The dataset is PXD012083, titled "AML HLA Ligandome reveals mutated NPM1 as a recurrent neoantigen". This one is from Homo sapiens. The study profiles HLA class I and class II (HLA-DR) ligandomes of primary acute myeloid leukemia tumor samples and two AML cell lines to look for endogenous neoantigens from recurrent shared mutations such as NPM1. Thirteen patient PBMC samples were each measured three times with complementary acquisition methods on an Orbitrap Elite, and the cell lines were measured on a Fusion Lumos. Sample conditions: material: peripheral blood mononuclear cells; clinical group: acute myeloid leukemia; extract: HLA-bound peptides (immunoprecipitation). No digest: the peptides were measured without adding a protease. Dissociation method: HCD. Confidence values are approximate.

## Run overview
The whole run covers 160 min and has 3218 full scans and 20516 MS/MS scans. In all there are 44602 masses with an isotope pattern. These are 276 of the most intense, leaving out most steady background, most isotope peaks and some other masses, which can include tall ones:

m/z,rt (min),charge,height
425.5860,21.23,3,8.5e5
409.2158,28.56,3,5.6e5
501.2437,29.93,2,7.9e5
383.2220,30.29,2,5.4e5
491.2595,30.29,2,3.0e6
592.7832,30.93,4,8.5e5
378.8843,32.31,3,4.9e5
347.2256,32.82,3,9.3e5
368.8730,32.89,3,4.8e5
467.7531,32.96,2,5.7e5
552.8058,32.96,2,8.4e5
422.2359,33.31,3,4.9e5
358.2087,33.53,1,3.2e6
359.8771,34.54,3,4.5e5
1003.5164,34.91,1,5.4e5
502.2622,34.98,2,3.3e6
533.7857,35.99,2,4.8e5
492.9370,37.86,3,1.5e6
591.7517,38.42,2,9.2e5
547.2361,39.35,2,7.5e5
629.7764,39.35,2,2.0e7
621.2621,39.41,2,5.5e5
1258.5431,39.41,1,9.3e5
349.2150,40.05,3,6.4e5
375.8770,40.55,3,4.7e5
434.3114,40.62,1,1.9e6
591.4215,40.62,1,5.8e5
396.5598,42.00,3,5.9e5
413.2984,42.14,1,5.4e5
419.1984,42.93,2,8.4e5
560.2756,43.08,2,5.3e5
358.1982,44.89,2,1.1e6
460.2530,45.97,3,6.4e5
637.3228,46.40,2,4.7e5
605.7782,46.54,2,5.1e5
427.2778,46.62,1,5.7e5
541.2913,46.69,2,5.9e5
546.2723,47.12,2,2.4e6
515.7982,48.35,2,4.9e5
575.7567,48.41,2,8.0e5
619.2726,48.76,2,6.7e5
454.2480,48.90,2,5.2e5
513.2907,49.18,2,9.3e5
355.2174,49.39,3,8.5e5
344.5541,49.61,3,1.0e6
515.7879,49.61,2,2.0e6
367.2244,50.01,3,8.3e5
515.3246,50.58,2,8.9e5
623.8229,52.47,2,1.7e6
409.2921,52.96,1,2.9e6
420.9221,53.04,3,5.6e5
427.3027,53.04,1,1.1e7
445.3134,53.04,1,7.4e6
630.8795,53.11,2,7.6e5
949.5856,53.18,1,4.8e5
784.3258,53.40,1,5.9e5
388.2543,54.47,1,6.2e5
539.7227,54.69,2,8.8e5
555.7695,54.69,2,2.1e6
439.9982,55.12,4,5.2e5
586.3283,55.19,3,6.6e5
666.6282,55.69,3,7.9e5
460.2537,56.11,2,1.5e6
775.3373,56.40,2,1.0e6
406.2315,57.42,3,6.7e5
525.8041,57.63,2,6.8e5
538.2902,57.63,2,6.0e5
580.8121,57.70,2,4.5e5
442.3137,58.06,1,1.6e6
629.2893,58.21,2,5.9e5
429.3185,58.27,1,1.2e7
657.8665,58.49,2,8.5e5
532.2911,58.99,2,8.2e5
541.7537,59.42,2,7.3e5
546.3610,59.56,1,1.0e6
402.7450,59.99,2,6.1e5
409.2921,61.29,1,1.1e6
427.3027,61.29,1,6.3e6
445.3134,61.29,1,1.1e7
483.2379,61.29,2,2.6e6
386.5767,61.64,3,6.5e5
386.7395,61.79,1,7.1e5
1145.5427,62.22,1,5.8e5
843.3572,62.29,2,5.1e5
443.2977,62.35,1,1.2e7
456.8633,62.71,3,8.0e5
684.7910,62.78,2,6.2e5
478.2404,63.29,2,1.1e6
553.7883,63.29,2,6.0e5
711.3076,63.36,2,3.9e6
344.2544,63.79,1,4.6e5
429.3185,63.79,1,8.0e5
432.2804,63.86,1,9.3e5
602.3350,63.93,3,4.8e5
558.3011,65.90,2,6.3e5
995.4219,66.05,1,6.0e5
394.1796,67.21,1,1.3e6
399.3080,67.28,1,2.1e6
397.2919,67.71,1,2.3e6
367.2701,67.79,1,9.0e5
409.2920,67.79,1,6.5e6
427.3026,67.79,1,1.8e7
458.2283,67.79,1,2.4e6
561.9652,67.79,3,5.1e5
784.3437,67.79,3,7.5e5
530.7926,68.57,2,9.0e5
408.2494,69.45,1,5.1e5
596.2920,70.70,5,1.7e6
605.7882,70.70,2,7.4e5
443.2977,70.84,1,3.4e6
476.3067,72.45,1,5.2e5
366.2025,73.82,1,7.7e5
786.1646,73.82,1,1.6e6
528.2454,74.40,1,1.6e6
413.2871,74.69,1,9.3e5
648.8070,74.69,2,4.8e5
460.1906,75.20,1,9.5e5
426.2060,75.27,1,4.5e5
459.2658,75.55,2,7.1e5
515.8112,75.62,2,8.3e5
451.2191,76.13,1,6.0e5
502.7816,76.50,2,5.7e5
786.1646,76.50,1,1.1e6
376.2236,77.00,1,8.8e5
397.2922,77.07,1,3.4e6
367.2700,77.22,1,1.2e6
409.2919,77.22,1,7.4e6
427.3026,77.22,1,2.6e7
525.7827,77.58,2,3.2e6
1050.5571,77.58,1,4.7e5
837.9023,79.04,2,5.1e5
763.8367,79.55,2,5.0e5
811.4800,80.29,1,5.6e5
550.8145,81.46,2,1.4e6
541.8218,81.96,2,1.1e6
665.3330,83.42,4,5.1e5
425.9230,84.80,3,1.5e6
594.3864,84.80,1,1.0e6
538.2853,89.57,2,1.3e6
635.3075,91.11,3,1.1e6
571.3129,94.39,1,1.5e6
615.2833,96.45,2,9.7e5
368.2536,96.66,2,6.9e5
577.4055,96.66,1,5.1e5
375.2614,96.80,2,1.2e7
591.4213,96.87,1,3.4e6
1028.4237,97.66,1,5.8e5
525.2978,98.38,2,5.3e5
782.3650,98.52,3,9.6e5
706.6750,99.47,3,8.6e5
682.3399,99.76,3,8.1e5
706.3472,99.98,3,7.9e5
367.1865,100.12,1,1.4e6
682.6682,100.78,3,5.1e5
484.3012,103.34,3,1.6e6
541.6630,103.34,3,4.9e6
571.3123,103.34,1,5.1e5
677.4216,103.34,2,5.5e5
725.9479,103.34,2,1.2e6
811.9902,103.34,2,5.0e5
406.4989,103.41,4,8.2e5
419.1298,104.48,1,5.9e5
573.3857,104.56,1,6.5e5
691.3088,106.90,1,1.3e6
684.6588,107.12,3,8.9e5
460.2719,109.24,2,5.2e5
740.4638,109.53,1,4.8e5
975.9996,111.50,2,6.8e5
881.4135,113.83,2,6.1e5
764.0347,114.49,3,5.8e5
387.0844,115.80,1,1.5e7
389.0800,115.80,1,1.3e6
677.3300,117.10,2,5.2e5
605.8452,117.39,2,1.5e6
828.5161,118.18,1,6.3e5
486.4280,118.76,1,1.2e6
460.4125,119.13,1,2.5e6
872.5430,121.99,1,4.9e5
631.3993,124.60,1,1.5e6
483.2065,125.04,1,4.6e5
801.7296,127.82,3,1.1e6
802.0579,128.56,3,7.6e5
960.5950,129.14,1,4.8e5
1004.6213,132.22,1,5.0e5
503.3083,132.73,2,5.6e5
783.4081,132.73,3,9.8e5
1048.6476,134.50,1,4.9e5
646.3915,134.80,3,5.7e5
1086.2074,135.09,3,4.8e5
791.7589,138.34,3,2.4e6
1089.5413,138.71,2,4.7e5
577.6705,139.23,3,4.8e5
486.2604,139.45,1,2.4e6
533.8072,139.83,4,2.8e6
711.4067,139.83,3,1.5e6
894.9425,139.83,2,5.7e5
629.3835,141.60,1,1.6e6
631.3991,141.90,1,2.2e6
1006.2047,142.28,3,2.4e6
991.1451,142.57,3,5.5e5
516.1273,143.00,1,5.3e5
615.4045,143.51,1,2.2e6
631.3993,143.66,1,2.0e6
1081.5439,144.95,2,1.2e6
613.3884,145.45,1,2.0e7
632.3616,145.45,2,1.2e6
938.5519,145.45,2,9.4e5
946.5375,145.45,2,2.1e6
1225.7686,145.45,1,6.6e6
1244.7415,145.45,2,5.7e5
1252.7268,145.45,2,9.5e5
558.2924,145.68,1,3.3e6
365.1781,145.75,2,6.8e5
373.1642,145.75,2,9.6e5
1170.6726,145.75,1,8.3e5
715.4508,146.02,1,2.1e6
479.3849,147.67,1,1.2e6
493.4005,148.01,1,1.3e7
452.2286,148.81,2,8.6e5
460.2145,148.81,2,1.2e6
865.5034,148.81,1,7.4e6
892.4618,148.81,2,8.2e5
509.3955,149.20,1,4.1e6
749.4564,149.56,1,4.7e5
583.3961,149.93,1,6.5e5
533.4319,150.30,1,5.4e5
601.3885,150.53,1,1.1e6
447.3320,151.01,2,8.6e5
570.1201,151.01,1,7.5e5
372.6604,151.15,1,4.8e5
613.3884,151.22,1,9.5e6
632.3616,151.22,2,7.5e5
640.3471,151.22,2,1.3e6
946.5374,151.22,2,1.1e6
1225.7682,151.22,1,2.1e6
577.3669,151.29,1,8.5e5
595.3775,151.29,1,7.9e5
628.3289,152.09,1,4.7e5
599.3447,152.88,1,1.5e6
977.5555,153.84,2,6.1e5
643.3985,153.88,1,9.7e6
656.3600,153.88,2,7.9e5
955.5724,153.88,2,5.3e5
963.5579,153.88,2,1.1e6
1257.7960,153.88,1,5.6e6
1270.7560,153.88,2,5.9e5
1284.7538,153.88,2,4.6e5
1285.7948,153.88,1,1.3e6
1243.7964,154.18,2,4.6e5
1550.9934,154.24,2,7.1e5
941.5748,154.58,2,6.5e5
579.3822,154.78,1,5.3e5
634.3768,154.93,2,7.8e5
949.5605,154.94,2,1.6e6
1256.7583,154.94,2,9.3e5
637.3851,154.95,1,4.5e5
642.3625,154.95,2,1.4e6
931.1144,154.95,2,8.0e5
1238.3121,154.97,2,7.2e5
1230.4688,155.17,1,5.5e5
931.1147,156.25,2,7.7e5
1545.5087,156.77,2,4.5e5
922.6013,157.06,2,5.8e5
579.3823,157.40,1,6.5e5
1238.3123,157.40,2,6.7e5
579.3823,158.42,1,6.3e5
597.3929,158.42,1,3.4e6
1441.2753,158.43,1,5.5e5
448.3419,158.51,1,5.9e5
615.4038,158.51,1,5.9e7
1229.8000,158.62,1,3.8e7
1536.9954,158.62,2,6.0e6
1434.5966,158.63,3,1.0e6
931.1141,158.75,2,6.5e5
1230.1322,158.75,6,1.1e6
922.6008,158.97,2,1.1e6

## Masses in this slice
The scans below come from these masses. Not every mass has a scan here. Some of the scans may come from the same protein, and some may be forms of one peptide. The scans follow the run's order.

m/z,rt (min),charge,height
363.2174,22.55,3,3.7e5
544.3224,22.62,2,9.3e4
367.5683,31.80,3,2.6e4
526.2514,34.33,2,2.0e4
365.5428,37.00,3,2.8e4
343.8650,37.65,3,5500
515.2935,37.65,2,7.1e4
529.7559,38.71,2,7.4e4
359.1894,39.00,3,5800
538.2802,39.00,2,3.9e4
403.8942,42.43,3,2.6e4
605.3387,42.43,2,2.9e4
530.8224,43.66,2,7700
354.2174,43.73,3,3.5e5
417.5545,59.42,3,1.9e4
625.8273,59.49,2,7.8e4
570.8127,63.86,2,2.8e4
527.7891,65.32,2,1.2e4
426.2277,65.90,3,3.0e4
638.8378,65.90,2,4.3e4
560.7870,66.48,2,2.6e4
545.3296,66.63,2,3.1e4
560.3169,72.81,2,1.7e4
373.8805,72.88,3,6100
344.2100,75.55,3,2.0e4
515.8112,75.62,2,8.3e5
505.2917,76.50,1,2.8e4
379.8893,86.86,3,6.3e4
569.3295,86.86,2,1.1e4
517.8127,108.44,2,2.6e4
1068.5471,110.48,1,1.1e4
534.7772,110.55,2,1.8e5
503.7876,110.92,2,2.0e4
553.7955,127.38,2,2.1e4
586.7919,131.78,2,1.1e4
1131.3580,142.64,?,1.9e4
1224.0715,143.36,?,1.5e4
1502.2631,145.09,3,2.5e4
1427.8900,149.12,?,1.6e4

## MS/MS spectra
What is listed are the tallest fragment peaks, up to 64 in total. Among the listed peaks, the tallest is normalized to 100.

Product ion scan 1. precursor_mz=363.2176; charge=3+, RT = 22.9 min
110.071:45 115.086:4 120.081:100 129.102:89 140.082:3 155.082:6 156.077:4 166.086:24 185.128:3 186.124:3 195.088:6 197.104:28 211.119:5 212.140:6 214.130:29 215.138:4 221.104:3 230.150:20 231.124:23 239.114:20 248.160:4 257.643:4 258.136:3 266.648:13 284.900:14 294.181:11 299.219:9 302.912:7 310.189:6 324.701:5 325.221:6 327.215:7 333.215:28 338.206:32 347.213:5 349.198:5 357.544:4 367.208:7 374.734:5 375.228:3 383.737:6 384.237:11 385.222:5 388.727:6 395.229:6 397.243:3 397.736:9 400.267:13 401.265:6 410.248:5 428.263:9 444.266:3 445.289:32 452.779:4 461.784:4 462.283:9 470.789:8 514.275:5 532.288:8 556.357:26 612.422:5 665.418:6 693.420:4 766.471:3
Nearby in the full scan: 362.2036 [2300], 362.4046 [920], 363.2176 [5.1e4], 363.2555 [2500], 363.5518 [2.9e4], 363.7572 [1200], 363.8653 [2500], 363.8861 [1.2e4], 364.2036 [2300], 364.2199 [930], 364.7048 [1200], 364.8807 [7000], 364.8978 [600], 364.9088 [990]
Peaks accounted for:
| m/z | ion |
|---|---|
| 166.086 | y1 |
| 294.181 | y2 |
| 395.229 | y3 |
| 532.288 | y4 |
| 266.648 | y4^2 |
| 214.130 | b2 |
| 327.215 | b3 |
| 428.263 | b4 |
| 556.357 | b5 |
| 693.420 | b6 |
| 347.213 | b6^2 |
| 397.736 | b7^2 |
| 461.784 | b8^2 |
| 514.275 | y4-H2O |
| 257.643 | y4-H2O^2 |
| 258.136 | y4-NH3^2 |
| 197.104 | b2-NH3 |
| 310.189 | b3-NH3 |
| 410.248 | b4-H2O |
| 338.206 | b6-H2O^2 |
| 388.727 | b7-H2O^2 |
| 452.779 | b8-H2O^2 |
| 299.219 | a3 |
| 400.267 | a4 |
| 665.418 | a6 |
| 357.544 | p-NH3^3 |
| 211.119 | int(HT-CO) |
| 212.140 | int(TK-H2O) |
| 215.138 | int(LT) |
| 221.104 | int(HT-H2O) |
| 230.150 | int(TK) |
| 239.114 | int(HT) |
| 349.198 | int(TKH-H2O) |
| 367.208 | int(TKH) |
| 110.071 | H immonium |
| 120.081 | F immonium |
Ranking:
1) GRLTKHTKF	0.99
Protein: Large ribosomal subunit protein eL36 (RPL36, Q9Y3U8)

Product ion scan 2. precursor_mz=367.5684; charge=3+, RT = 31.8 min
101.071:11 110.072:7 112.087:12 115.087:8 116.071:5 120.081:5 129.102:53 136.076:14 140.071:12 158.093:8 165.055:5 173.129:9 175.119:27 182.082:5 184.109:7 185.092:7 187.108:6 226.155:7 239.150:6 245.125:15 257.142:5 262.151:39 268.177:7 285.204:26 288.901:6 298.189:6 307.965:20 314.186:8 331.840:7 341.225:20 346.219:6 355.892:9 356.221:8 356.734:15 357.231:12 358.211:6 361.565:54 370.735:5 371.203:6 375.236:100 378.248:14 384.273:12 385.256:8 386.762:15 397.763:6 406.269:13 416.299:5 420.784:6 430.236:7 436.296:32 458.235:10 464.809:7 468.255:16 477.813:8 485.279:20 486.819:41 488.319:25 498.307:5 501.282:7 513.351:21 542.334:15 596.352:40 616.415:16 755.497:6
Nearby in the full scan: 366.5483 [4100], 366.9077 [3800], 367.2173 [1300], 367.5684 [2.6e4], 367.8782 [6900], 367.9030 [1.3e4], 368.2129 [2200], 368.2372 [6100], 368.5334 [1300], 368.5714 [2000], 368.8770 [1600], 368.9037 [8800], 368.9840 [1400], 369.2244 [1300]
Peaks accounted for:
| m/z | ion |
|---|---|
| 175.119 | y1 |
| 262.151 | y2 |
| 375.236 | y3 |
| 488.319 | y4 |
| 616.415 | y5 |
| 386.762 | y6^2 |
| 436.296 | y7^2 |
| 486.819 | y8^2 |
| 485.279 | b4 |
| 158.093 | y1-NH3 |
| 245.125 | y2-NH3 |
| 358.211 | y3-NH3 |
| 378.248 | y6-NH3^2 |
| 477.813 | y8-H2O^2 |
| 468.255 | b4-NH3 |
| 596.352 | b5-NH3 |
| 298.189 | b5-H2O^2 |
| 101.071 | a1 |
| 361.565 | p-H2O^3 |
| 285.204 | int(RK) |
| 384.273 | int(VRK) |
| 112.087 | R-NH3 immonium |
Ranking:
1) QTVRKILSR	0.99
Protein: MOB kinase activator 3A (MOB3A, Q96BX8)

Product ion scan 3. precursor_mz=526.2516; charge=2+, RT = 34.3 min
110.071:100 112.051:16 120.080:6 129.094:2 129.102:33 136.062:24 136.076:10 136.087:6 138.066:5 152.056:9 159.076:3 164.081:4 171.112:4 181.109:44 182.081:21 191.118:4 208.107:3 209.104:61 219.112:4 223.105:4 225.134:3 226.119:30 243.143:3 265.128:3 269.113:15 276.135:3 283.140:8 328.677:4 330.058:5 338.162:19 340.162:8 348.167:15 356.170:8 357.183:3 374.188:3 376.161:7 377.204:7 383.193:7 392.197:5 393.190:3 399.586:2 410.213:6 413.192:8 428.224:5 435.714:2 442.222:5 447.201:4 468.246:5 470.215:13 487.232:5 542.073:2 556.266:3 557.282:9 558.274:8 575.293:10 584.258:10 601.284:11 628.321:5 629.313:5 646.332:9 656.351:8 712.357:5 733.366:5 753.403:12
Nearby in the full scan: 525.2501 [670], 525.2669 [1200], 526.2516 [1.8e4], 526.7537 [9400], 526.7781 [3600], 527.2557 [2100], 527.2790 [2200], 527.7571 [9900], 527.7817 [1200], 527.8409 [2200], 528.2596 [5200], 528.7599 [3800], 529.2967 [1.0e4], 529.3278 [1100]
Peaks accounted for:
| m/z | ion |
|---|---|
| 182.081 | y1 |
| 269.113 | y2 |
| 468.246 | y4 |
| 209.104 | b2 |
| 356.170 | b3 |
| 413.192 | b4 |
| 470.215 | b5 |
| 584.258 | b6 |
| 712.357 | b7 |
| 392.197 | b8^2 |
| 435.714 | b9^2 |
| 338.162 | b3-H2O |
| 348.167 | b7-NH3^2 |
| 383.193 | b8-H2O^2 |
| 181.109 | a2 |
| 442.222 | a5 |
| 556.266 | a6 |
| 159.076 | int(AS) |
| 191.118 | int(AF-CO) |
| 219.112 | int(AF) |
| 243.143 | int(NK) |
| 276.135 | int(AFG) |
| 376.161 | int(FGGN) |
| 110.071 | H immonium |
| 120.080 | F immonium |
| 136.076 | Y immonium |
Ranking:
1) HAFGGNKASY	0.99
Protein: ATP-dependent RNA helicase DHX8 (DHX8, Q14562)

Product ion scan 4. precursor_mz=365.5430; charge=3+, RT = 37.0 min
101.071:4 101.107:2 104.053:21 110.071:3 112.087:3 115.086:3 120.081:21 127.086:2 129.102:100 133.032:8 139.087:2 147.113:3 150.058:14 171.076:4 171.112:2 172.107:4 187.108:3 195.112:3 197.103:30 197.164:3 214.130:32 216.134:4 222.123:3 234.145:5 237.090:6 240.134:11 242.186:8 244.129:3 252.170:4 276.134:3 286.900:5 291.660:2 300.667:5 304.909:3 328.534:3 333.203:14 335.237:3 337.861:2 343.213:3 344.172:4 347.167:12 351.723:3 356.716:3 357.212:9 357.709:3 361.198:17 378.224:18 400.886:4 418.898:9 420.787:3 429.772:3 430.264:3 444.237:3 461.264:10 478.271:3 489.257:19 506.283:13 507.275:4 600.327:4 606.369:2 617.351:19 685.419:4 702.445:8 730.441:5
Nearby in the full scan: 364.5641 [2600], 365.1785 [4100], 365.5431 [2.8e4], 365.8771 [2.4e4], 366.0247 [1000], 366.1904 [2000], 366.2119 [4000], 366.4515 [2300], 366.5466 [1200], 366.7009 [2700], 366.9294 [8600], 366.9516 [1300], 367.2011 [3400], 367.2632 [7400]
Peaks accounted for:
| m/z | ion |
|---|---|
| 150.058 | y1 |
| 237.090 | y2 |
| 478.271 | y4 |
| 606.369 | y5 |
| 214.130 | b2 |
| 361.198 | b3 |
| 489.257 | b4 |
| 617.351 | b5 |
| 730.441 | b6 |
| 429.772 | b7^2 |
| 197.103 | b2-NH3 |
| 344.172 | b3-NH3 |
| 600.327 | b5-NH3 |
| 300.667 | b5-NH3^2 |
| 356.716 | b6-H2O^2 |
| 357.212 | b6-NH3^2 |
| 333.203 | a3 |
| 461.264 | a4 |
| 702.445 | a6 |
| 216.134 | int(KS) |
| 242.186 | int(KI) |
| 276.134 | int(FQ) |
| 101.071 | Q immonium |
| 101.107 | K immonium |
| 104.053 | M immonium |
| 112.087 | R-NH3 immonium |
| 120.081 | F immonium |
Ranking:
1) GRFQKIKSM	0.99
Protein: Spectrin alpha chain, non-erythrocytic 1 (SPTAN1, Q13813)

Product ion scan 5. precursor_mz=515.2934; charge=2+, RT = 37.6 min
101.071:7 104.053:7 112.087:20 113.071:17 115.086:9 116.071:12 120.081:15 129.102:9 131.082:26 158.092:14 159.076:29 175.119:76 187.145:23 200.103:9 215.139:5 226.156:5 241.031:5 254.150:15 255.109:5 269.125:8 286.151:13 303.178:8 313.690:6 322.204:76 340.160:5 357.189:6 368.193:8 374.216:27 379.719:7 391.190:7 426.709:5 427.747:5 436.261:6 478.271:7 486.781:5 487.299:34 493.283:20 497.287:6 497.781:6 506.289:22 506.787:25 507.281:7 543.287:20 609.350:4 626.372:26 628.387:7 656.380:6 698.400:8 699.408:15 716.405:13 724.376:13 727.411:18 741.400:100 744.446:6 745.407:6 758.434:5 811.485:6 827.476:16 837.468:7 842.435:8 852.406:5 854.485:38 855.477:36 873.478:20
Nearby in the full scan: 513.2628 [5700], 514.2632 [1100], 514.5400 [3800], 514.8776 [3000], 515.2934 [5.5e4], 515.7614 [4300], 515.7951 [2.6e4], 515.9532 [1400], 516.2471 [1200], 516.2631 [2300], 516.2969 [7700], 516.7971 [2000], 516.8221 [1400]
Peaks accounted for:
| m/z | ion |
|---|---|
| 175.119 | y1 |
| 303.178 | y2 |
| 374.216 | y3 |
| 487.299 | y4 |
| 322.204 | y5^2 |
| 758.434 | y6 |
| 379.719 | y6^2 |
| 436.261 | y7^2 |
| 486.781 | y8^2 |
| 159.076 | b2 |
| 543.287 | b5 |
| 656.380 | b6 |
| 727.411 | b7 |
| 855.477 | b8 |
| 158.092 | y1-NH3 |
| 286.151 | y2-NH3 |
| 357.189 | y3-NH3 |
| 626.372 | y5-NH3 |
| 313.690 | y5-NH3^2 |
| 741.400 | y6-NH3 |
| 854.485 | y7-NH3 |
| 427.747 | y7-NH3^2 |
| 478.271 | y8-NH3^2 |
| 254.150 | b3-H2O |
| 837.468 | b8-H2O |
| 131.082 | a2 |
| 827.476 | a8 |
| 506.289 | p-H2O^2 |
| 506.787 | p-NH3^2 |
| 187.145 | int(TI-CO) |
| 200.103 | int(AQ) |
| 215.139 | int(TI) |
| 101.071 | Q immonium |
| 112.087 | R-NH3 immonium |
Ranking:
1) GTIDRIAQR	0.99
Protein: Sorting nexin-30 (SNX30, Q5VWJ9)

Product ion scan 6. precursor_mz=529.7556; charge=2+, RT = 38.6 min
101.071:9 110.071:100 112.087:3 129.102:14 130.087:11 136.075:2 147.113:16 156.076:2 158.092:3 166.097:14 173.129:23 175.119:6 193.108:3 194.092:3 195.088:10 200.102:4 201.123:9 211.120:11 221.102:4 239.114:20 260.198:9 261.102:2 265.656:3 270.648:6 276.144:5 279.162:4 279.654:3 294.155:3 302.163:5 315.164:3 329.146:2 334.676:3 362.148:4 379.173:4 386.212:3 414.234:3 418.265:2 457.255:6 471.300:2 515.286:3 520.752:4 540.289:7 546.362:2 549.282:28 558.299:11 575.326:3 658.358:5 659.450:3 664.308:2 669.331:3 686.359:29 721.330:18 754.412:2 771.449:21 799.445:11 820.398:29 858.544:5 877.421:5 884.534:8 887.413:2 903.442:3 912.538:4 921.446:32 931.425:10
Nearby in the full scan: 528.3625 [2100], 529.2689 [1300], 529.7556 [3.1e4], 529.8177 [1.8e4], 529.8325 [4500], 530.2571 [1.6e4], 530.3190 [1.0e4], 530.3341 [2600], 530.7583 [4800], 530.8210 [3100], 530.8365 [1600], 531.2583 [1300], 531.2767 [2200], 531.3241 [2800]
Peaks accounted for:
| m/z | ion |
|---|---|
| 175.119 | y1 |
| 379.173 | y3 |
| 549.282 | y5 |
| 664.308 | y6 |
| 721.330 | y7 |
| 820.398 | y8 |
| 921.446 | y9 |
| 239.114 | b2 |
| 158.092 | y1-NH3 |
| 261.102 | y2-NH3 |
| 362.148 | y3-NH3 |
| 903.442 | y9-H2O |
| 221.102 | b2-H2O |
| 211.120 | a2 |
| 520.752 | p-H2O^2 |
| 173.129 | int(TV-CO) |
| 201.123 | int(TV) |
| 329.146 | int(VGDG) |
| 110.071 | H immonium |
| 112.087 | R-NH3 immonium |
Ranking:
1) HTVGDGLTCR	0.99
Protein: Stabilin-1 (STAB1, Q9NY15)

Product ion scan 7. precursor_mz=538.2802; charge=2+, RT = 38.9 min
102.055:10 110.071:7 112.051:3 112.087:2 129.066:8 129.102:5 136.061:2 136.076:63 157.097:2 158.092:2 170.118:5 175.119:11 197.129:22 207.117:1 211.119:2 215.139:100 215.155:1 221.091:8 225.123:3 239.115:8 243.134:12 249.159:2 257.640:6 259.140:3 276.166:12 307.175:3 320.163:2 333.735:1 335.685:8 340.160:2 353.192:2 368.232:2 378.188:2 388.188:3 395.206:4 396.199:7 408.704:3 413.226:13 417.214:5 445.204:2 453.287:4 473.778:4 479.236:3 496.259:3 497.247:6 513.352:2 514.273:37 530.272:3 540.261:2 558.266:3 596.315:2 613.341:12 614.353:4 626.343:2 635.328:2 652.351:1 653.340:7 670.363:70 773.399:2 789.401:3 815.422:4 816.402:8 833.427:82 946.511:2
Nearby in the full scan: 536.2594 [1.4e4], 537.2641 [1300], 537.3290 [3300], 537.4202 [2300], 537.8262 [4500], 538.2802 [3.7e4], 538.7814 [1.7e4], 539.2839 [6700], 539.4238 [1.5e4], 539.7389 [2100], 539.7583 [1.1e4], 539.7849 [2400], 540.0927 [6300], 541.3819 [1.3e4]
Peaks accounted for:
| m/z | ion |
|---|---|
| 175.119 | y1 |
| 276.166 | y2 |
| 413.226 | y3 |
| 514.273 | y4 |
| 257.640 | y4^2 |
| 613.341 | y5 |
| 307.175 | y5^2 |
| 670.363 | y6 |
| 335.685 | y6^2 |
| 833.427 | y7 |
| 417.214 | y7^2 |
| 946.511 | y8 |
| 243.134 | b2 |
| 158.092 | y1-NH3 |
| 259.140 | y2-NH3 |
| 396.199 | y3-NH3 |
| 496.259 | y4-H2O |
| 497.247 | y4-NH3 |
| 596.315 | y5-NH3 |
| 652.351 | y6-H2O |
| 653.340 | y6-NH3 |
| 815.422 | y7-H2O |
| 816.402 | y7-NH3 |
| 408.704 | y7-NH3^2 |
| 225.123 | b2-H2O |
| 388.188 | b3-H2O |
| 445.204 | b4-H2O |
| 102.055 | a1 |
| 215.139 | a2 |
| 129.102 | int(GV-CO) |
| 157.097 | int(GV) |
| 211.119 | int(TH-CO) |
| 221.091 | int(YG) |
| 239.115 | int(TH) |
| 320.163 | int(YGV) |
| 340.160 | int(THT) |
| 395.206 | int(GVTH) |
| 110.071 | H immonium |
| 112.087 | R-NH3 immonium |
| 136.076 | Y immonium |
Ranking:
1) EIYGVTHTR	0.99
Protein: Pre-mRNA-splicing factor SYF1 (XAB2, Q9HCS7)

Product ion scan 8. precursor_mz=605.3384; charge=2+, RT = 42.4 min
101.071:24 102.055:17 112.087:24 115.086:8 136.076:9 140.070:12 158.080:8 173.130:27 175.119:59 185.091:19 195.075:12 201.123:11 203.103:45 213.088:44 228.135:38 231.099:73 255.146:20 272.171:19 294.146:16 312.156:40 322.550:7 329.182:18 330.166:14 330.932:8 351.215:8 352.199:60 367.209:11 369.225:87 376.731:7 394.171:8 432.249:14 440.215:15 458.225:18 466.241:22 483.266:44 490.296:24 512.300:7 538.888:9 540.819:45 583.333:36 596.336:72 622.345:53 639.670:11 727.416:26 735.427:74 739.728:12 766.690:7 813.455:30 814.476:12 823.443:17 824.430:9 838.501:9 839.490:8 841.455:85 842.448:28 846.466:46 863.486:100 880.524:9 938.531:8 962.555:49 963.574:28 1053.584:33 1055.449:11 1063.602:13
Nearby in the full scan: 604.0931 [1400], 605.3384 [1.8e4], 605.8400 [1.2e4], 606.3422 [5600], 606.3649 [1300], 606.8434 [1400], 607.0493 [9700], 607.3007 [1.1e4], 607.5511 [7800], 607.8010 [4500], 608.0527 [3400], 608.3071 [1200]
Peaks accounted for:
| m/z | ion |
|---|---|
| 175.119 | y1 |
| 272.171 | y2 |
| 369.225 | y3 |
| 483.266 | y4 |
| 376.731 | y6^2 |
| 490.296 | y8^2 |
| 540.819 | y9^2 |
| 231.099 | b2 |
| 330.166 | b3 |
| 458.225 | b4 |
| 727.416 | b6 |
| 841.455 | b7 |
| 255.146 | y2-NH3 |
| 351.215 | y3-H2O |
| 352.199 | y3-NH3 |
| 466.241 | y4-NH3 |
| 622.345 | y5-NH3 |
| 735.427 | y6-NH3 |
| 863.486 | y7-NH3 |
| 432.249 | y7-NH3^2 |
| 962.555 | y8-NH3 |
| 1063.602 | y9-NH3 |
| 213.088 | b2-H2O |
| 312.156 | b3-H2O |
| 440.215 | b4-H2O |
| 823.443 | b7-H2O |
| 824.430 | b7-NH3 |
| 102.055 | a1 |
| 203.103 | a2 |
| 813.455 | a7 |
| 596.336 | p-H2O^2 |
| 173.130 | int(TV-CO) |
| 201.123 | int(TV) |
| 228.135 | int(VQ) |
| 329.182 | int(TVQ) |
| 101.071 | Q immonium |
| 112.087 | R-NH3 immonium |
Ranking:
1) ETVQLRNPPR	0.99
Protein: Serine/threonine-protein kinase 4 (STK4, Q13043)

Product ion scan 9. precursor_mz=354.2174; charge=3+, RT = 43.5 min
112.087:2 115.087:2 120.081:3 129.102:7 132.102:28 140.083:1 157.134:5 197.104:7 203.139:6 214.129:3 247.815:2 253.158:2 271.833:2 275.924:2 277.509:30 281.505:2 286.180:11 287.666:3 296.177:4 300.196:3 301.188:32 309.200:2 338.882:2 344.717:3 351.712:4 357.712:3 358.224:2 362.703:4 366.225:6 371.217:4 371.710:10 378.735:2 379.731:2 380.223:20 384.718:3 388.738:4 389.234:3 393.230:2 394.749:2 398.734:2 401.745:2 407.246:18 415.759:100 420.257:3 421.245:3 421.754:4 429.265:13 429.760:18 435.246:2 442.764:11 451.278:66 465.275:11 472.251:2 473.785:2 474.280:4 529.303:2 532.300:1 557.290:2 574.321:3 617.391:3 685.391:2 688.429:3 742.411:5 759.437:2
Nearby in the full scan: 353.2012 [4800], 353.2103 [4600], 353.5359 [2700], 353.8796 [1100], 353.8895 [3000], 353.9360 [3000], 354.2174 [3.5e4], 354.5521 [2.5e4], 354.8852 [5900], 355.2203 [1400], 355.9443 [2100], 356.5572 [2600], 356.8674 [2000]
Peaks accounted for:
| m/z | ion |
|---|---|
| 132.102 | y1 |
| 203.139 | y2 |
| 214.129 | b2 |
| 574.321 | b5 |
| 287.666 | b5^2 |
| 351.712 | b6^2 |
| 759.437 | b7 |
| 380.223 | b7^2 |
| 429.760 | b8^2 |
| 465.275 | b9^2 |
| 197.104 | b2-NH3 |
| 557.290 | b5-NH3 |
| 685.391 | b6-NH3 |
| 742.411 | b7-NH3 |
| 371.217 | b7-H2O^2 |
| 371.710 | b7-NH3^2 |
| 421.245 | b8-NH3^2 |
| 112.087 | R-NH3 immonium |
| 120.081 | F immonium |
Ranking:
1) GRFGRKGVAI	0.99
Protein: Eukaryotic initiation factor 4A-I (EIF4A1, P60842) (or a close relative)

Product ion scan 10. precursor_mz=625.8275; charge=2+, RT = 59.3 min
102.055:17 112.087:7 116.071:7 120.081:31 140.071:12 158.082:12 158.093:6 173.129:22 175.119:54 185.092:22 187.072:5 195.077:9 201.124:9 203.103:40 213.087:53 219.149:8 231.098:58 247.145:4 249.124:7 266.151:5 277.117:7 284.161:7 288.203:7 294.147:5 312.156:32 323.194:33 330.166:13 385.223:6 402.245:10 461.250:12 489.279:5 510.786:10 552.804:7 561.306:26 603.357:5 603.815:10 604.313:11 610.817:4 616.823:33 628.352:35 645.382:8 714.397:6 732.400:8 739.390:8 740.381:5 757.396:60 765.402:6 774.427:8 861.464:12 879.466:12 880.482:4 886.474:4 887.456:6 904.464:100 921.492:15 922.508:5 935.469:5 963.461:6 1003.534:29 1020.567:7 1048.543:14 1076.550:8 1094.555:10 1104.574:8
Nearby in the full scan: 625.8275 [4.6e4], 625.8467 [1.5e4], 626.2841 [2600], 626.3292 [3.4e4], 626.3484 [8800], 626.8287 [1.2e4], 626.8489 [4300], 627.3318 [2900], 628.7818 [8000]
Peaks accounted for:
| m/z | ion |
|---|---|
| 175.119 | y1 |
| 288.203 | y2 |
| 402.245 | y3 |
| 645.382 | y5 |
| 323.194 | y5^2 |
| 774.427 | y6 |
| 921.492 | y7 |
| 461.250 | y7^2 |
| 1020.567 | y8 |
| 510.786 | y8^2 |
| 561.306 | y9^2 |
| 231.098 | b2 |
| 330.166 | b3 |
| 963.461 | b8 |
| 1076.550 | b9 |
| 158.093 | y1-NH3 |
| 385.223 | y3-NH3 |
| 628.352 | y5-NH3 |
| 757.396 | y6-NH3 |
| 904.464 | y7-NH3 |
| 1003.534 | y8-NH3 |
| 1104.574 | y9-NH3 |
| 552.804 | y9-NH3^2 |
| 213.087 | b2-H2O |
| 312.156 | b3-H2O |
| 102.055 | a1 |
| 203.103 | a2 |
| 1048.543 | a9 |
| 616.823 | p-H2O^2 |
| 173.129 | int(TV-CO) |
| 201.124 | int(TV) |
| 219.149 | int(VF-CO) |
| 247.145 | int(VF) |
| 249.124 | int(FE-CO) |
| 277.117 | int(FE) |
| 112.087 | R-NH3 immonium |
| 120.081 | F immonium |
Ranking:
1) ETVFESRNLR	0.99
Protein: Protein FAM174C (FAM174C, Q9BVV8)

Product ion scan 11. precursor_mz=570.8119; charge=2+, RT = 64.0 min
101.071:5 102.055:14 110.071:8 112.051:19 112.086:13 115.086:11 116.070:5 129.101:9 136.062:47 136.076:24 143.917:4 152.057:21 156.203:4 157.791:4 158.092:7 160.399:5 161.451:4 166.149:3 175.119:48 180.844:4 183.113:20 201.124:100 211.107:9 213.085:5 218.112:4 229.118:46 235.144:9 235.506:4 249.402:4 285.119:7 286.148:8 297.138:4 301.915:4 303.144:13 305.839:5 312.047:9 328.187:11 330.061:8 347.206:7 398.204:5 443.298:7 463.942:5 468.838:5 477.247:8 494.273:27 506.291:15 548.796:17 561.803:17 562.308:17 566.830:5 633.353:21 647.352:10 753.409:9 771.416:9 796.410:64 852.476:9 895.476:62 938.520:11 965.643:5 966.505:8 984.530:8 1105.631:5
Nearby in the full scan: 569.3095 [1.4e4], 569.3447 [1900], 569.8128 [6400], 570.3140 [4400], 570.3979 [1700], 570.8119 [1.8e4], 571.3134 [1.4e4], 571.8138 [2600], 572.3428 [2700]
Peaks accounted for:
| m/z | ion |
|---|---|
| 175.119 | y1 |
| 347.206 | y3 |
| 494.273 | y4 |
| 506.291 | y8^2 |
| 229.118 | b2 |
| 328.187 | b3 |
| 647.352 | b5 |
| 895.476 | b7 |
| 966.505 | b8 |
| 158.092 | y1-NH3 |
| 477.247 | y4-NH3 |
| 633.353 | y5-NH3 |
| 796.410 | y6-NH3 |
| 211.107 | b2-H2O |
| 102.055 | a1 |
| 201.124 | a2 |
| 561.803 | p-H2O^2 |
| 112.086 | R-NH3 immonium |
| 136.076 | Y immonium |
| 562.308 | p-H2O^2+i |
Ranking:
1) EVVYRFTAR	0.99
Protein: Kinesin-like protein KIF2C (KIF2C, Q99661)

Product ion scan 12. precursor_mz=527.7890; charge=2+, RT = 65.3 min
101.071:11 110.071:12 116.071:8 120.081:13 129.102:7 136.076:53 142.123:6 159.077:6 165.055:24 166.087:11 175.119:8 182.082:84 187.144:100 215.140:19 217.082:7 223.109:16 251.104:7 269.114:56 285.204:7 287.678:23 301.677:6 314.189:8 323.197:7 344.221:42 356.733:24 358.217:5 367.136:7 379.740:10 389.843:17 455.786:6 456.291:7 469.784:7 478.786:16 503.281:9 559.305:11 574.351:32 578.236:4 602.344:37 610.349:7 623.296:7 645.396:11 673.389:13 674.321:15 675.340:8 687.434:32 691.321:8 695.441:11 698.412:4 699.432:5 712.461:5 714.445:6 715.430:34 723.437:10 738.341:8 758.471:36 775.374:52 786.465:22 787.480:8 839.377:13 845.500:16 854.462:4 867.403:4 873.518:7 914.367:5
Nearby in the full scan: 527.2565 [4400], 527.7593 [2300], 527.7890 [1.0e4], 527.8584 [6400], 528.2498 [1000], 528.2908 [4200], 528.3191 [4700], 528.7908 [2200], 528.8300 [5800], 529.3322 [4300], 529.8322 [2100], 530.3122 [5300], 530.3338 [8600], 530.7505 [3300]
Peaks accounted for:
| m/z | ion |
|---|---|
| 182.082 | y1 |
| 269.114 | y2 |
| 285.204 | b2 |
| 503.281 | b4 |
| 602.344 | b5 |
| 301.677 | b5^2 |
| 715.430 | b6 |
| 358.217 | b6^2 |
| 786.465 | b7 |
| 251.104 | y2-H2O |
| 698.412 | b6-NH3 |
| 574.351 | a5 |
| 687.434 | a6 |
| 758.471 | a7 |
| 136.076 | Y immonium |
Ranking:
1) KRMSVLASY	0.99
Protein: Endoplasmic reticulum transmembrane helix translocase (ATP13A1, Q9HD20)

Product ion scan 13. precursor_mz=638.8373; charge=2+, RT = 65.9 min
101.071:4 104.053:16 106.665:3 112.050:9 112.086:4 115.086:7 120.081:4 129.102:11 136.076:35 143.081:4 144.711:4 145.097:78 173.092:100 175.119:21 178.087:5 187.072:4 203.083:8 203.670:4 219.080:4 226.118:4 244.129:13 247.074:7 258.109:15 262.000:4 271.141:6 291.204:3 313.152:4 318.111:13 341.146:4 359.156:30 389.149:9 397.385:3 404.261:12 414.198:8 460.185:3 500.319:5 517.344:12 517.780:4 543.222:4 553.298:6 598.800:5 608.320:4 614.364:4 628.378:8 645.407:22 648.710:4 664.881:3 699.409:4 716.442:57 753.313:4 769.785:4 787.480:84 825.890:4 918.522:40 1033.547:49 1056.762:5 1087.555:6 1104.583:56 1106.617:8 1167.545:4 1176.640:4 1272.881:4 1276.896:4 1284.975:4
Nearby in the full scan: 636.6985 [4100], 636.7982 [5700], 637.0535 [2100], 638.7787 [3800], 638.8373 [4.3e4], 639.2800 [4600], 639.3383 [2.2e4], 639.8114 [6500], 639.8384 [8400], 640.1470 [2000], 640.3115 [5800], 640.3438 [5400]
Peaks accounted for:
| m/z | ion |
|---|---|
| 175.119 | y1 |
| 404.261 | y3 |
| 517.344 | y4 |
| 645.407 | y5 |
| 716.442 | y6 |
| 787.480 | y7 |
| 918.522 | y8 |
| 1033.547 | y9 |
| 1104.583 | y10 |
| 173.092 | b2 |
| 244.129 | b3 |
| 359.156 | b4 |
| 500.319 | y4-NH3 |
| 628.378 | y5-NH3 |
| 699.409 | y6-NH3 |
| 1087.555 | y10-NH3 |
| 226.118 | b3-H2O |
| 341.146 | b4-H2O |
| 543.222 | b6-H2O |
| 145.097 | a2 |
| 115.086 | int(AA-CO) |
| 143.081 | int(AA) |
| 187.072 | int(AD) |
| 203.083 | int(MA) |
| 219.080 | int(DM-CO) |
| 247.074 | int(DM) |
| 258.109 | int(AAD) |
| 271.141 | int(AAQ) |
| 318.111 | int(ADM) |
| 389.149 | int(AADM) |
| 101.071 | Q immonium |
| 104.053 | M immonium |
| 112.086 | R-NH3 immonium |
Ranking:
1) TAADMAAQITKR	0.99
Protein: HLA class I histocompatibility antigen, A alpha chain (HLA-A, P04439) (or a close relative)

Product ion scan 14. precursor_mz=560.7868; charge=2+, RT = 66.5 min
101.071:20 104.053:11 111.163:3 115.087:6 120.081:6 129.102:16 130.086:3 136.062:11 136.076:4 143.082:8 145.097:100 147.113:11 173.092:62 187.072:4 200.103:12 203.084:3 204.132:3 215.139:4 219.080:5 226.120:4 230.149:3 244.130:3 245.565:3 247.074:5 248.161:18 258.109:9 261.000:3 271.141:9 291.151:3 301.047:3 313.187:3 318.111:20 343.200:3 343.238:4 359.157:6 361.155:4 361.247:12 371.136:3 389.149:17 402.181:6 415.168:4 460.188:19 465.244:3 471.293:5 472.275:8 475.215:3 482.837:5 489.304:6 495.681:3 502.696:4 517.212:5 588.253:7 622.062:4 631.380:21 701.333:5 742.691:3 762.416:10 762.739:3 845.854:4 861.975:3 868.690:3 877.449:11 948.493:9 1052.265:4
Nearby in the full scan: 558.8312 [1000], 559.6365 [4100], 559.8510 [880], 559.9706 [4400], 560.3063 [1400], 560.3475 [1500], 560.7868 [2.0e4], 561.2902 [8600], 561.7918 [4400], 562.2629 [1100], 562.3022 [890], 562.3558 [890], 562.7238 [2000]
Relative to scan 13, this peptide measures about 156.10 Da lighter. Recurring here: scan 13's b2, b3 and b4. Shifted by that mass: that scan's y3 to 248.161 (y2 here), y4 to 361.247 (y3 here), y5 to 489.304 (y4 here), y7 to 631.380 (y6 here), y8 to 762.416 (y7 here).
Peaks accounted for:
| m/z | ion |
|---|---|
| 147.113 | y1 |
| 248.161 | y2 |
| 361.247 | y3 |
| 489.304 | y4 |
| 631.380 | y6 |
| 762.416 | y7 |
| 877.449 | y8 |
| 948.493 | y9 |
| 173.092 | b2 |
| 244.130 | b3 |
| 359.157 | b4 |
| 129.102 | y1-H2O |
| 130.086 | y1-NH3 |
| 230.149 | y2-H2O |
| 343.238 | y3-H2O |
| 471.293 | y4-H2O |
| 472.275 | y4-NH3 |
| 226.120 | b3-H2O |
| 145.097 | a2 |
| 115.087 | int(AA-CO) |
| 143.082 | int(AA) |
| 187.072 | int(AD) |
| 200.103 | int(AQ) |
| 203.084 | int(MA) |
| 215.139 | int(IT) |
| 219.080 | int(DM-CO) |
| 247.074 | int(DM) |
| 258.109 | int(AAD) |
| 271.141 | int(AAQ) |
| 313.187 | int(AQI) |
| 318.111 | int(ADM) |
| 343.200 | int(QIT) |
| 389.149 | int(AADM) |
| 402.181 | int(MAAQ) |
| 101.071 | Q immonium |
| 104.053 | M immonium |
Ranking:
1) TAADMAAQITK	0.99
Protein: HLA class I histocompatibility antigen, A alpha chain (HLA-A, P04439) (or a close relative)

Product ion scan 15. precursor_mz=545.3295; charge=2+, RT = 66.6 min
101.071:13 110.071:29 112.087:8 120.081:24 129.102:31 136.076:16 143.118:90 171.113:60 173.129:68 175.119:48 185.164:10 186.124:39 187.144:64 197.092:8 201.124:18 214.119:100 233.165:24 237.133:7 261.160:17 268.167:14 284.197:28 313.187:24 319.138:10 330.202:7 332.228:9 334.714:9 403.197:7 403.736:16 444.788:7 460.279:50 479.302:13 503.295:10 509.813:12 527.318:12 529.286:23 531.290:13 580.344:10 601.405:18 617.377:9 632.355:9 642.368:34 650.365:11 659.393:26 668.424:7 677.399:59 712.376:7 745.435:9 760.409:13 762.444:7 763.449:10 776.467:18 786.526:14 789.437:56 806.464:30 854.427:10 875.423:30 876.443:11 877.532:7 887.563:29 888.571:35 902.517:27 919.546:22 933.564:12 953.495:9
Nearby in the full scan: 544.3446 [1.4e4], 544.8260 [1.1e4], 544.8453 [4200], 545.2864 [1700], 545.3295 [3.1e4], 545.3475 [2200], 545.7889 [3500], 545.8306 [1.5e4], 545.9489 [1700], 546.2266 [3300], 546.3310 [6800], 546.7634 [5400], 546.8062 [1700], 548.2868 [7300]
Peaks accounted for:
| m/z | ion |
|---|---|
| 175.119 | y1 |
| 659.393 | y5 |
| 330.202 | y5^2 |
| 806.464 | y6 |
| 403.736 | y6^2 |
| 919.546 | y7 |
| 460.279 | y7^2 |
| 509.813 | y8^2 |
| 171.113 | b2 |
| 284.197 | b3 |
| 529.286 | y4-NH3 |
| 642.368 | y5-NH3 |
| 789.437 | y6-NH3 |
| 902.517 | y7-NH3 |
| 143.118 | a2 |
| 112.087 | R-NH3 immonium |
| 120.081 | F immonium |
Ranking:
1) AVIFINTRR	0.70
2) AVIFLNTRR	0.30
Protein: Eukaryotic initiation factor 4A-I (EIF4A1, P60842) (or a close relative)
Probably mixed in: VNVVPTFGKK (2+), giving b2 214.119, b3 313.187, y3 332.228, y5 580.344, y6 677.399, y7 776.467

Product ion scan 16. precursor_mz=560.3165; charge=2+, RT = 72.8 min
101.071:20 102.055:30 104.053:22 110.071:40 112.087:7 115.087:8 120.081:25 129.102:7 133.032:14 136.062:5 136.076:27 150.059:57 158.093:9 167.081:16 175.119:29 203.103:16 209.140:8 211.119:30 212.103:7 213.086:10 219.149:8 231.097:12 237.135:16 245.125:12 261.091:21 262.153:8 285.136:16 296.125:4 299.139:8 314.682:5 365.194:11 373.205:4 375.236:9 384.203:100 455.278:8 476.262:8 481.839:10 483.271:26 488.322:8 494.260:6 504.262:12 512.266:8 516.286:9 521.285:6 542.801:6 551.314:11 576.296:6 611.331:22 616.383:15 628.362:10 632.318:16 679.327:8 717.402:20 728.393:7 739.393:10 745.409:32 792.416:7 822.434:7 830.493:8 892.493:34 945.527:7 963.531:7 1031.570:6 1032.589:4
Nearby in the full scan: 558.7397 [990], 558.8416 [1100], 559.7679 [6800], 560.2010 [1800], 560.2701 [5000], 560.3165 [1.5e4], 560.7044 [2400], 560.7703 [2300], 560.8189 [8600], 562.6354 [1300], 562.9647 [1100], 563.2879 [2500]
Peaks accounted for:
| m/z | ion |
|---|---|
| 175.119 | y1 |
| 262.153 | y2 |
| 375.236 | y3 |
| 488.322 | y4 |
| 616.383 | y5 |
| 892.493 | y7 |
| 504.262 | b4 |
| 632.318 | b5 |
| 745.409 | b6 |
| 373.205 | b6^2 |
| 945.527 | b8 |
| 158.093 | y1-NH3 |
| 245.125 | y2-NH3 |
| 728.393 | y6-NH3 |
| 1031.570 | y8-NH3 |
| 516.286 | y8-NH3^2 |
| 211.119 | b2-NH3 |
| 476.262 | a4 |
| 551.314 | p-H2O^2 |
| 101.071 | Q immonium |
| 102.055 | E immonium |
| 112.087 | R-NH3 immonium |
| 120.081 | F immonium |
Ranking:
1) ARFEQLISR	0.99
Protein: Pre-mRNA-splicing factor SYF1 (XAB2, Q9HCS7)

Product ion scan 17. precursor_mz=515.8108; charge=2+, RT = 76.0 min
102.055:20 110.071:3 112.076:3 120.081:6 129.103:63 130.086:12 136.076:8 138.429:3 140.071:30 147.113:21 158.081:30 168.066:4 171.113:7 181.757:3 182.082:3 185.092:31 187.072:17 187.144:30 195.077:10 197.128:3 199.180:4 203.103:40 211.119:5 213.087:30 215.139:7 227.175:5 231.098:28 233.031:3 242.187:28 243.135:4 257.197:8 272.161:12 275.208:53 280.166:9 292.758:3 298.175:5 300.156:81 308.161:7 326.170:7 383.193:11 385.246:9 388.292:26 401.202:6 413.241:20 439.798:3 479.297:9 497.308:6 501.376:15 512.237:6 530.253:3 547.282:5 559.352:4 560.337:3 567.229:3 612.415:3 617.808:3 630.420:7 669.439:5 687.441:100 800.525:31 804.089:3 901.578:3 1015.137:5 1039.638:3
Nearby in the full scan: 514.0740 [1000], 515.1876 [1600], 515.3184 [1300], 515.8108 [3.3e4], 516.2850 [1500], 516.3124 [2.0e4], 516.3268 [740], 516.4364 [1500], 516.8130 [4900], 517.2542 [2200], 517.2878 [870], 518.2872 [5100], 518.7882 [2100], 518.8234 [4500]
Peaks accounted for:
| m/z | ion |
|---|---|
| 147.113 | y1 |
| 275.208 | y2 |
| 388.292 | y3 |
| 501.376 | y4 |
| 630.420 | y5 |
| 687.441 | y6 |
| 800.525 | y7 |
| 901.578 | y8 |
| 231.098 | b2 |
| 401.202 | b4 |
| 129.103 | y1-H2O |
| 130.086 | y1-NH3 |
| 257.197 | y2-H2O |
| 612.415 | y5-H2O |
| 213.087 | b2-H2O |
| 326.170 | b3-H2O |
| 383.193 | b4-H2O |
| 512.237 | b5-H2O |
| 102.055 | a1 |
| 203.103 | a2 |
| 171.113 | int(IG) |
| 187.072 | int(GE) |
| 187.144 | int(TI-CO) |
| 197.128 | int(TI-H2O) |
| 199.180 | int(IL-CO) |
| 215.139 | int(TI) |
| 227.175 | int(IL) |
| 242.187 | int(LK) |
| 243.135 | int(EI) |
| 272.161 | int(TIG) |
| 300.156 | int(IGE) |
| 413.241 | int(IGEI) |
Ranking:
1) ETIGEILKK	0.99
Protein: Heterogeneous nuclear ribonucleoprotein K (HNRNPK, P61978)

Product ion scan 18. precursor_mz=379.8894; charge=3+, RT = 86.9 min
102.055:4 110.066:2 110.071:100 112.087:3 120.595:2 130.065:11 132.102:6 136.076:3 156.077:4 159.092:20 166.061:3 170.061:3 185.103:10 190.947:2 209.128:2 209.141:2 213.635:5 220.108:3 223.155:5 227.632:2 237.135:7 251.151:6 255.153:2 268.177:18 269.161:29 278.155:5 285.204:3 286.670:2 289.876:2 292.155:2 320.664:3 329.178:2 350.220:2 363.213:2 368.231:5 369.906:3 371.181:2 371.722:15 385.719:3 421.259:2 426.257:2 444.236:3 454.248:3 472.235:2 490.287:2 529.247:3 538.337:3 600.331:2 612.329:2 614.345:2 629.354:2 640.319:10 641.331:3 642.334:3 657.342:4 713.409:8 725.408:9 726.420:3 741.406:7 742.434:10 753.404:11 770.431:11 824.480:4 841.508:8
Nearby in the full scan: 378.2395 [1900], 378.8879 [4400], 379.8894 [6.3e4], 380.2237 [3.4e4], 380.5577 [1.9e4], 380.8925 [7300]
Peaks accounted for:
| m/z | ion |
|---|---|
| 132.102 | y1 |
| 269.161 | y2 |
| 368.231 | y3 |
| 538.337 | y5 |
| 285.204 | b2 |
| 600.331 | b4 |
| 657.342 | b5 |
| 329.178 | b5^2 |
| 770.431 | b6 |
| 385.719 | b6^2 |
| 251.151 | y2-H2O |
| 350.220 | y3-H2O |
| 268.177 | b2-NH3 |
| 227.632 | b3-NH3^2 |
| 292.155 | b4-NH3^2 |
| 640.319 | b5-NH3 |
| 320.664 | b5-NH3^2 |
| 753.404 | b6-NH3 |
| 629.354 | a5 |
| 742.434 | a6 |
| 209.141 | int(VH-CO) |
| 237.135 | int(VH) |
| 472.235 | int(RWE) |
| 102.055 | E immonium |
| 110.071 | H immonium |
| 112.087 | R-NH3 immonium |
| 159.092 | W immonium |
Ranking:
1) KRWEGLVHI	0.99
Protein: ATP-dependent RNA helicase DHX8 (DHX8, Q14562)

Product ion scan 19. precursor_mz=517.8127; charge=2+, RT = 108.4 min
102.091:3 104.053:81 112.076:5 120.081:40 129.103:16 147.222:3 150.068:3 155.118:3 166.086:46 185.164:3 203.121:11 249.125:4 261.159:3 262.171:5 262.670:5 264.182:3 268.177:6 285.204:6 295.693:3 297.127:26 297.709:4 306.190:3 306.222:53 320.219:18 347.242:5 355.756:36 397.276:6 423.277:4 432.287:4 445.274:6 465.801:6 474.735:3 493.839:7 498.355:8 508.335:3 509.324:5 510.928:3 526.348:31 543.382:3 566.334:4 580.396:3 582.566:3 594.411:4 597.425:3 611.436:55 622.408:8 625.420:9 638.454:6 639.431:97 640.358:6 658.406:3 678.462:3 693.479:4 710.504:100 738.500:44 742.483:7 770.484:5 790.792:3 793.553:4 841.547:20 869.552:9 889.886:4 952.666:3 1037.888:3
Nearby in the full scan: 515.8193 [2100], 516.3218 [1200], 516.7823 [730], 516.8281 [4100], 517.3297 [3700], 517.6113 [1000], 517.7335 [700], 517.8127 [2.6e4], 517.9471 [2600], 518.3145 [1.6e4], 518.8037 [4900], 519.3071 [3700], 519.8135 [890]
Peaks accounted for:
| m/z | ion |
|---|---|
| 166.086 | y1 |
| 297.127 | y2 |
| 285.204 | b2 |
| 526.348 | b5 |
| 639.431 | b6 |
| 320.219 | b6^2 |
| 738.500 | b7 |
| 268.177 | b2-NH3 |
| 508.335 | b5-H2O |
| 509.324 | b5-NH3 |
| 622.408 | b6-NH3 |
| 498.355 | a5 |
| 611.436 | a6 |
| 710.504 | a7 |
| 104.053 | M immonium |
| 120.081 | F immonium |
Ranking:
1) KRLGALVMF	0.99
Protein: Short-chain dehydrogenase/reductase 3 (DHRS3, O75911)

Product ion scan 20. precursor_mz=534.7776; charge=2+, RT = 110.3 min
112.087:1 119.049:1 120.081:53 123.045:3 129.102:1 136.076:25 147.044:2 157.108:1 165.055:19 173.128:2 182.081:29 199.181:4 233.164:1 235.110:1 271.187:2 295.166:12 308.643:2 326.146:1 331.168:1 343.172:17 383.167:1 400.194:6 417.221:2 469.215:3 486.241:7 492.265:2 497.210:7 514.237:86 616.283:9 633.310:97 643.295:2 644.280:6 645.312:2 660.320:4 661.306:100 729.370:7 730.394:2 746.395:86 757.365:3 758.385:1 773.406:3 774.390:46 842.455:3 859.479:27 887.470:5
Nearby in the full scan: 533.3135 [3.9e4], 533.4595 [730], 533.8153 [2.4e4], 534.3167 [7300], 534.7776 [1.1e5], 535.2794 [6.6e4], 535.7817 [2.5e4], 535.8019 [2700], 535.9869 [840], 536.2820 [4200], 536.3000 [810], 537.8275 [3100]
Peaks accounted for:
| m/z | ion |
|---|---|
| 182.081 | y1 |
| 295.166 | y2 |
| 343.172 | b3 |
| 400.194 | b4 |
| 514.237 | b5 |
| 661.306 | b6 |
| 774.390 | b7 |
| 887.470 | b8 |
| 326.146 | b3-NH3 |
| 383.167 | b4-NH3 |
| 497.210 | b5-NH3 |
| 643.295 | b6-H2O |
| 644.280 | b6-NH3 |
| 757.365 | b7-NH3 |
| 486.241 | a5 |
| 633.310 | a6 |
| 746.395 | a7 |
| 859.479 | a8 |
| 112.087 | R-NH3 immonium |
| 120.081 | F immonium |
| 136.076 | Y immonium |
Ranking:
1) RADGNFLLY	0.99
Protein: Uncharacterized protein KIAA0930 (KIAA0930, Q6ICG6)

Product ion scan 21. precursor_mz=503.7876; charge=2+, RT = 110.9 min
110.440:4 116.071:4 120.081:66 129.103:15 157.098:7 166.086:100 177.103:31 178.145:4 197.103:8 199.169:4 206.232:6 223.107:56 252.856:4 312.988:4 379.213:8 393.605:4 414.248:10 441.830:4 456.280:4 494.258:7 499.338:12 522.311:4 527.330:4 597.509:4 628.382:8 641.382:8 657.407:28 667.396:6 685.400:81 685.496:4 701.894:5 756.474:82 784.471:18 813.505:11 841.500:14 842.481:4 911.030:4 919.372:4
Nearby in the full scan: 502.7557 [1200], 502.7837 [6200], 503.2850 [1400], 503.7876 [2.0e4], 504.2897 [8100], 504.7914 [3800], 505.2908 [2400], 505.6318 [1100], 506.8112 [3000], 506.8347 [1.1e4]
Peaks accounted for:
| m/z | ion |
|---|---|
| 166.086 | y1 |
| 223.107 | y2 |
| 414.248 | b4 |
| 527.330 | b5 |
| 628.382 | b6 |
| 685.400 | b7 |
| 784.471 | b8 |
| 841.500 | b9 |
| 197.103 | b2-NH3 |
| 667.396 | b7-H2O |
| 499.338 | a5 |
| 657.407 | a7 |
| 756.474 | a8 |
| 129.103 | int(GV-CO) |
| 157.098 | int(GV) |
| 120.081 | F immonium |
Ranking:
1) GRISITGVGF	0.99
Protein: PRELI domain-containing protein 2 (PRELID2, Q8N945)

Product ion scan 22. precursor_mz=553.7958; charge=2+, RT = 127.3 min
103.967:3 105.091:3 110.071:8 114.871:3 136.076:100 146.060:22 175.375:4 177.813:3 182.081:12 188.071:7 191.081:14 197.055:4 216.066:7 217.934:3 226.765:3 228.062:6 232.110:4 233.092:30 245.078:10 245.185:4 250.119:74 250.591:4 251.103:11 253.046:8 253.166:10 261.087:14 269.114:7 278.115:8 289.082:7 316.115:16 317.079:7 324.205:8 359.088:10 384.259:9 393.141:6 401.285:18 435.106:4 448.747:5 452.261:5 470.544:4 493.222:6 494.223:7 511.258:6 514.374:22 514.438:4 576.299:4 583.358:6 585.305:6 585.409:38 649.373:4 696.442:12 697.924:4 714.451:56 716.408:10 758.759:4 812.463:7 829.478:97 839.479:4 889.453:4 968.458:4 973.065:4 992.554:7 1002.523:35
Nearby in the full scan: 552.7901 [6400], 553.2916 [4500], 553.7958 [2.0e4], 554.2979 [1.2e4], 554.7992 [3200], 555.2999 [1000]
Peaks accounted for:
| m/z | ion |
|---|---|
| 245.185 | y2 |
| 401.285 | y3 |
| 514.374 | y4 |
| 585.409 | y5 |
| 714.451 | y6 |
| 829.478 | y7 |
| 992.554 | y8 |
| 278.115 | b2 |
| 393.141 | b3 |
| 384.259 | y3-NH3 |
| 696.442 | y6-H2O |
| 812.463 | y7-NH3 |
| 261.087 | b2-NH3 |
| 250.119 | a2 |
| 245.078 | int(DE) |
| 316.115 | int(DEA) |
| 136.076 | Y immonium |
Ranking:
1) NYDEALRLL	0.99
Protein: Pre-mRNA-splicing factor SYF1 (XAB2, Q9HCS7)

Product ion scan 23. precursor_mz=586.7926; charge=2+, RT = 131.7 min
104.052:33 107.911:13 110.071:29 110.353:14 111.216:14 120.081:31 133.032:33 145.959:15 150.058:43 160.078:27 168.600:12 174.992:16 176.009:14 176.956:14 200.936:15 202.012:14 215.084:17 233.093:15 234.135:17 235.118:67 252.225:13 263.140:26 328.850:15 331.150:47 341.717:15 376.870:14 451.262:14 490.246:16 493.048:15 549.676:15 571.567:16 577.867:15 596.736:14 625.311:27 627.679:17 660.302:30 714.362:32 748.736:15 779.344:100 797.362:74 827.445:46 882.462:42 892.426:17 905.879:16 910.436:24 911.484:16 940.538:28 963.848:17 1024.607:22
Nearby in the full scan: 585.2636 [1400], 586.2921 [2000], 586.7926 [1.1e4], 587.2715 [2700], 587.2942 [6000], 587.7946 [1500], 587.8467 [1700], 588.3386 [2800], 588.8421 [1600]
Peaks accounted for:
| m/z | ion |
|---|---|
| 150.058 | y1 |
| 263.140 | y2 |
| 235.118 | b2 |
| 625.311 | b5 |
| 797.362 | b7 |
| 910.436 | b8 |
| 331.150 | b3-H2O |
| 779.344 | b7-H2O |
| 892.426 | b8-H2O |
| 660.302 | int(PNYLGD) |
| 104.052 | M immonium |
| 110.071 | H immonium |
Ranking:
1) HPNYLGDLIM	0.90
Protein: Delta(14)-sterol reductase LBR (LBR, Q14739) (or a close relative)

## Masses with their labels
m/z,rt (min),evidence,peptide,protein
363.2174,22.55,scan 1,GRLTKHTKF,RPL36
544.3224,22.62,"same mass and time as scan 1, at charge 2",GRLTKHTKF,RPL36
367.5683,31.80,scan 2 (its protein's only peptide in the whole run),QTVRKILSR,MOB3A (rests on one peptide)
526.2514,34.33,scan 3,HAFGGNKASY,DHX8
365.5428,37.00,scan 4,GRFQKIKSM,SPTAN1
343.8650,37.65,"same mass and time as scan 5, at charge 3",GTIDRIAQR,SNX30
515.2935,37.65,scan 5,GTIDRIAQR,SNX30
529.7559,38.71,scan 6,HTVGDGLTCR,STAB1
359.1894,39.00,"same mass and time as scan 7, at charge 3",EIYGVTHTR,XAB2
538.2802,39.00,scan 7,EIYGVTHTR,XAB2
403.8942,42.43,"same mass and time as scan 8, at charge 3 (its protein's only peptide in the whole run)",ETVQLRNPPR,STK4 (rests on one peptide)
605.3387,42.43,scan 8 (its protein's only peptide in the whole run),ETVQLRNPPR,STK4 (rests on one peptide)
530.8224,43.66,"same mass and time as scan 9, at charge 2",GRFGRKGVAI,EIF4A1 (or a close relative)
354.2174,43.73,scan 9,GRFGRKGVAI,EIF4A1 (or a close relative)
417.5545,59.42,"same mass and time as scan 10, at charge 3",ETVFESRNLR,FAM174C
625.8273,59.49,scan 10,ETVFESRNLR,FAM174C
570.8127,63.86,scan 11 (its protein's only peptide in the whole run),EVVYRFTAR,KIF2C (rests on one peptide)
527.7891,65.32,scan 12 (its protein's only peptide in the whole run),KRMSVLASY,ATP13A1 (rests on one peptide)
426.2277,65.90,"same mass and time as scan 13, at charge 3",TAADMAAQITKR,HLA-A (or a close relative)
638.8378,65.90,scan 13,TAADMAAQITKR,HLA-A (or a close relative)
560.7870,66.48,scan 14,TAADMAAQITK,HLA-A (or a close relative)
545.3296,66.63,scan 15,AVIFINTRR (I or L uncertain),EIF4A1 (or a close relative)
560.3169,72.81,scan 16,ARFEQLISR,XAB2
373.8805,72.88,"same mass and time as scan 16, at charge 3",ARFEQLISR,XAB2
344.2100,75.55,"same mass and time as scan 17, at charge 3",ETIGEILKK,HNRNPK
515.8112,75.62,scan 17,ETIGEILKK,HNRNPK
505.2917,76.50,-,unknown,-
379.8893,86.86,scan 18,KRWEGLVHI,DHX8
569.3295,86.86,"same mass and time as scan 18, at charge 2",KRWEGLVHI,DHX8
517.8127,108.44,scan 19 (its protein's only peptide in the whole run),KRLGALVMF,DHRS3 (rests on one peptide)
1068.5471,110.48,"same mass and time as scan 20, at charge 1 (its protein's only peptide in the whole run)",RADGNFLLY,KIAA0930 (rests on one peptide)
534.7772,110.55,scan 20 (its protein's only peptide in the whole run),RADGNFLLY,KIAA0930 (rests on one peptide)
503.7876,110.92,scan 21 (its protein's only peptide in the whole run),GRISITGVGF,PRELID2 (rests on one peptide)
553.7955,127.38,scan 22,NYDEALRLL,XAB2
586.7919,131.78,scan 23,HPNYLGDLIM,LBR (or a close relative)
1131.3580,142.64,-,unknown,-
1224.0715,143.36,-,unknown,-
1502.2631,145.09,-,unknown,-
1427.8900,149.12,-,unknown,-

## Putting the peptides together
- Scans 3 and 18: 2 peptides of ATP-dependent RNA helicase DHX8 (DHX8, Q14562). These scans cover residues 289-297 and 541-550 of its 1220 residues.
- Scans 7, 16 and 22: 3 peptides of Pre-mRNA-splicing factor SYF1 (XAB2, Q9HCS7). These scans cover residues 332-340, 448-456 and 641-649 of its 855 residues.
- Scans 9 and 15: 2 peptides of Eukaryotic initiation factor 4A-I (EIF4A1, P60842). These scans cover residues 275-283 and 364-373 of its 406 residues. Each could also come from a close relative.
- Scans 13 and 14: 2 peptides of HLA class I histocompatibility antigen, A alpha chain (HLA-A, P04439). These scans cover residues 158-169 of its 365 residues. Each could also come from a close relative.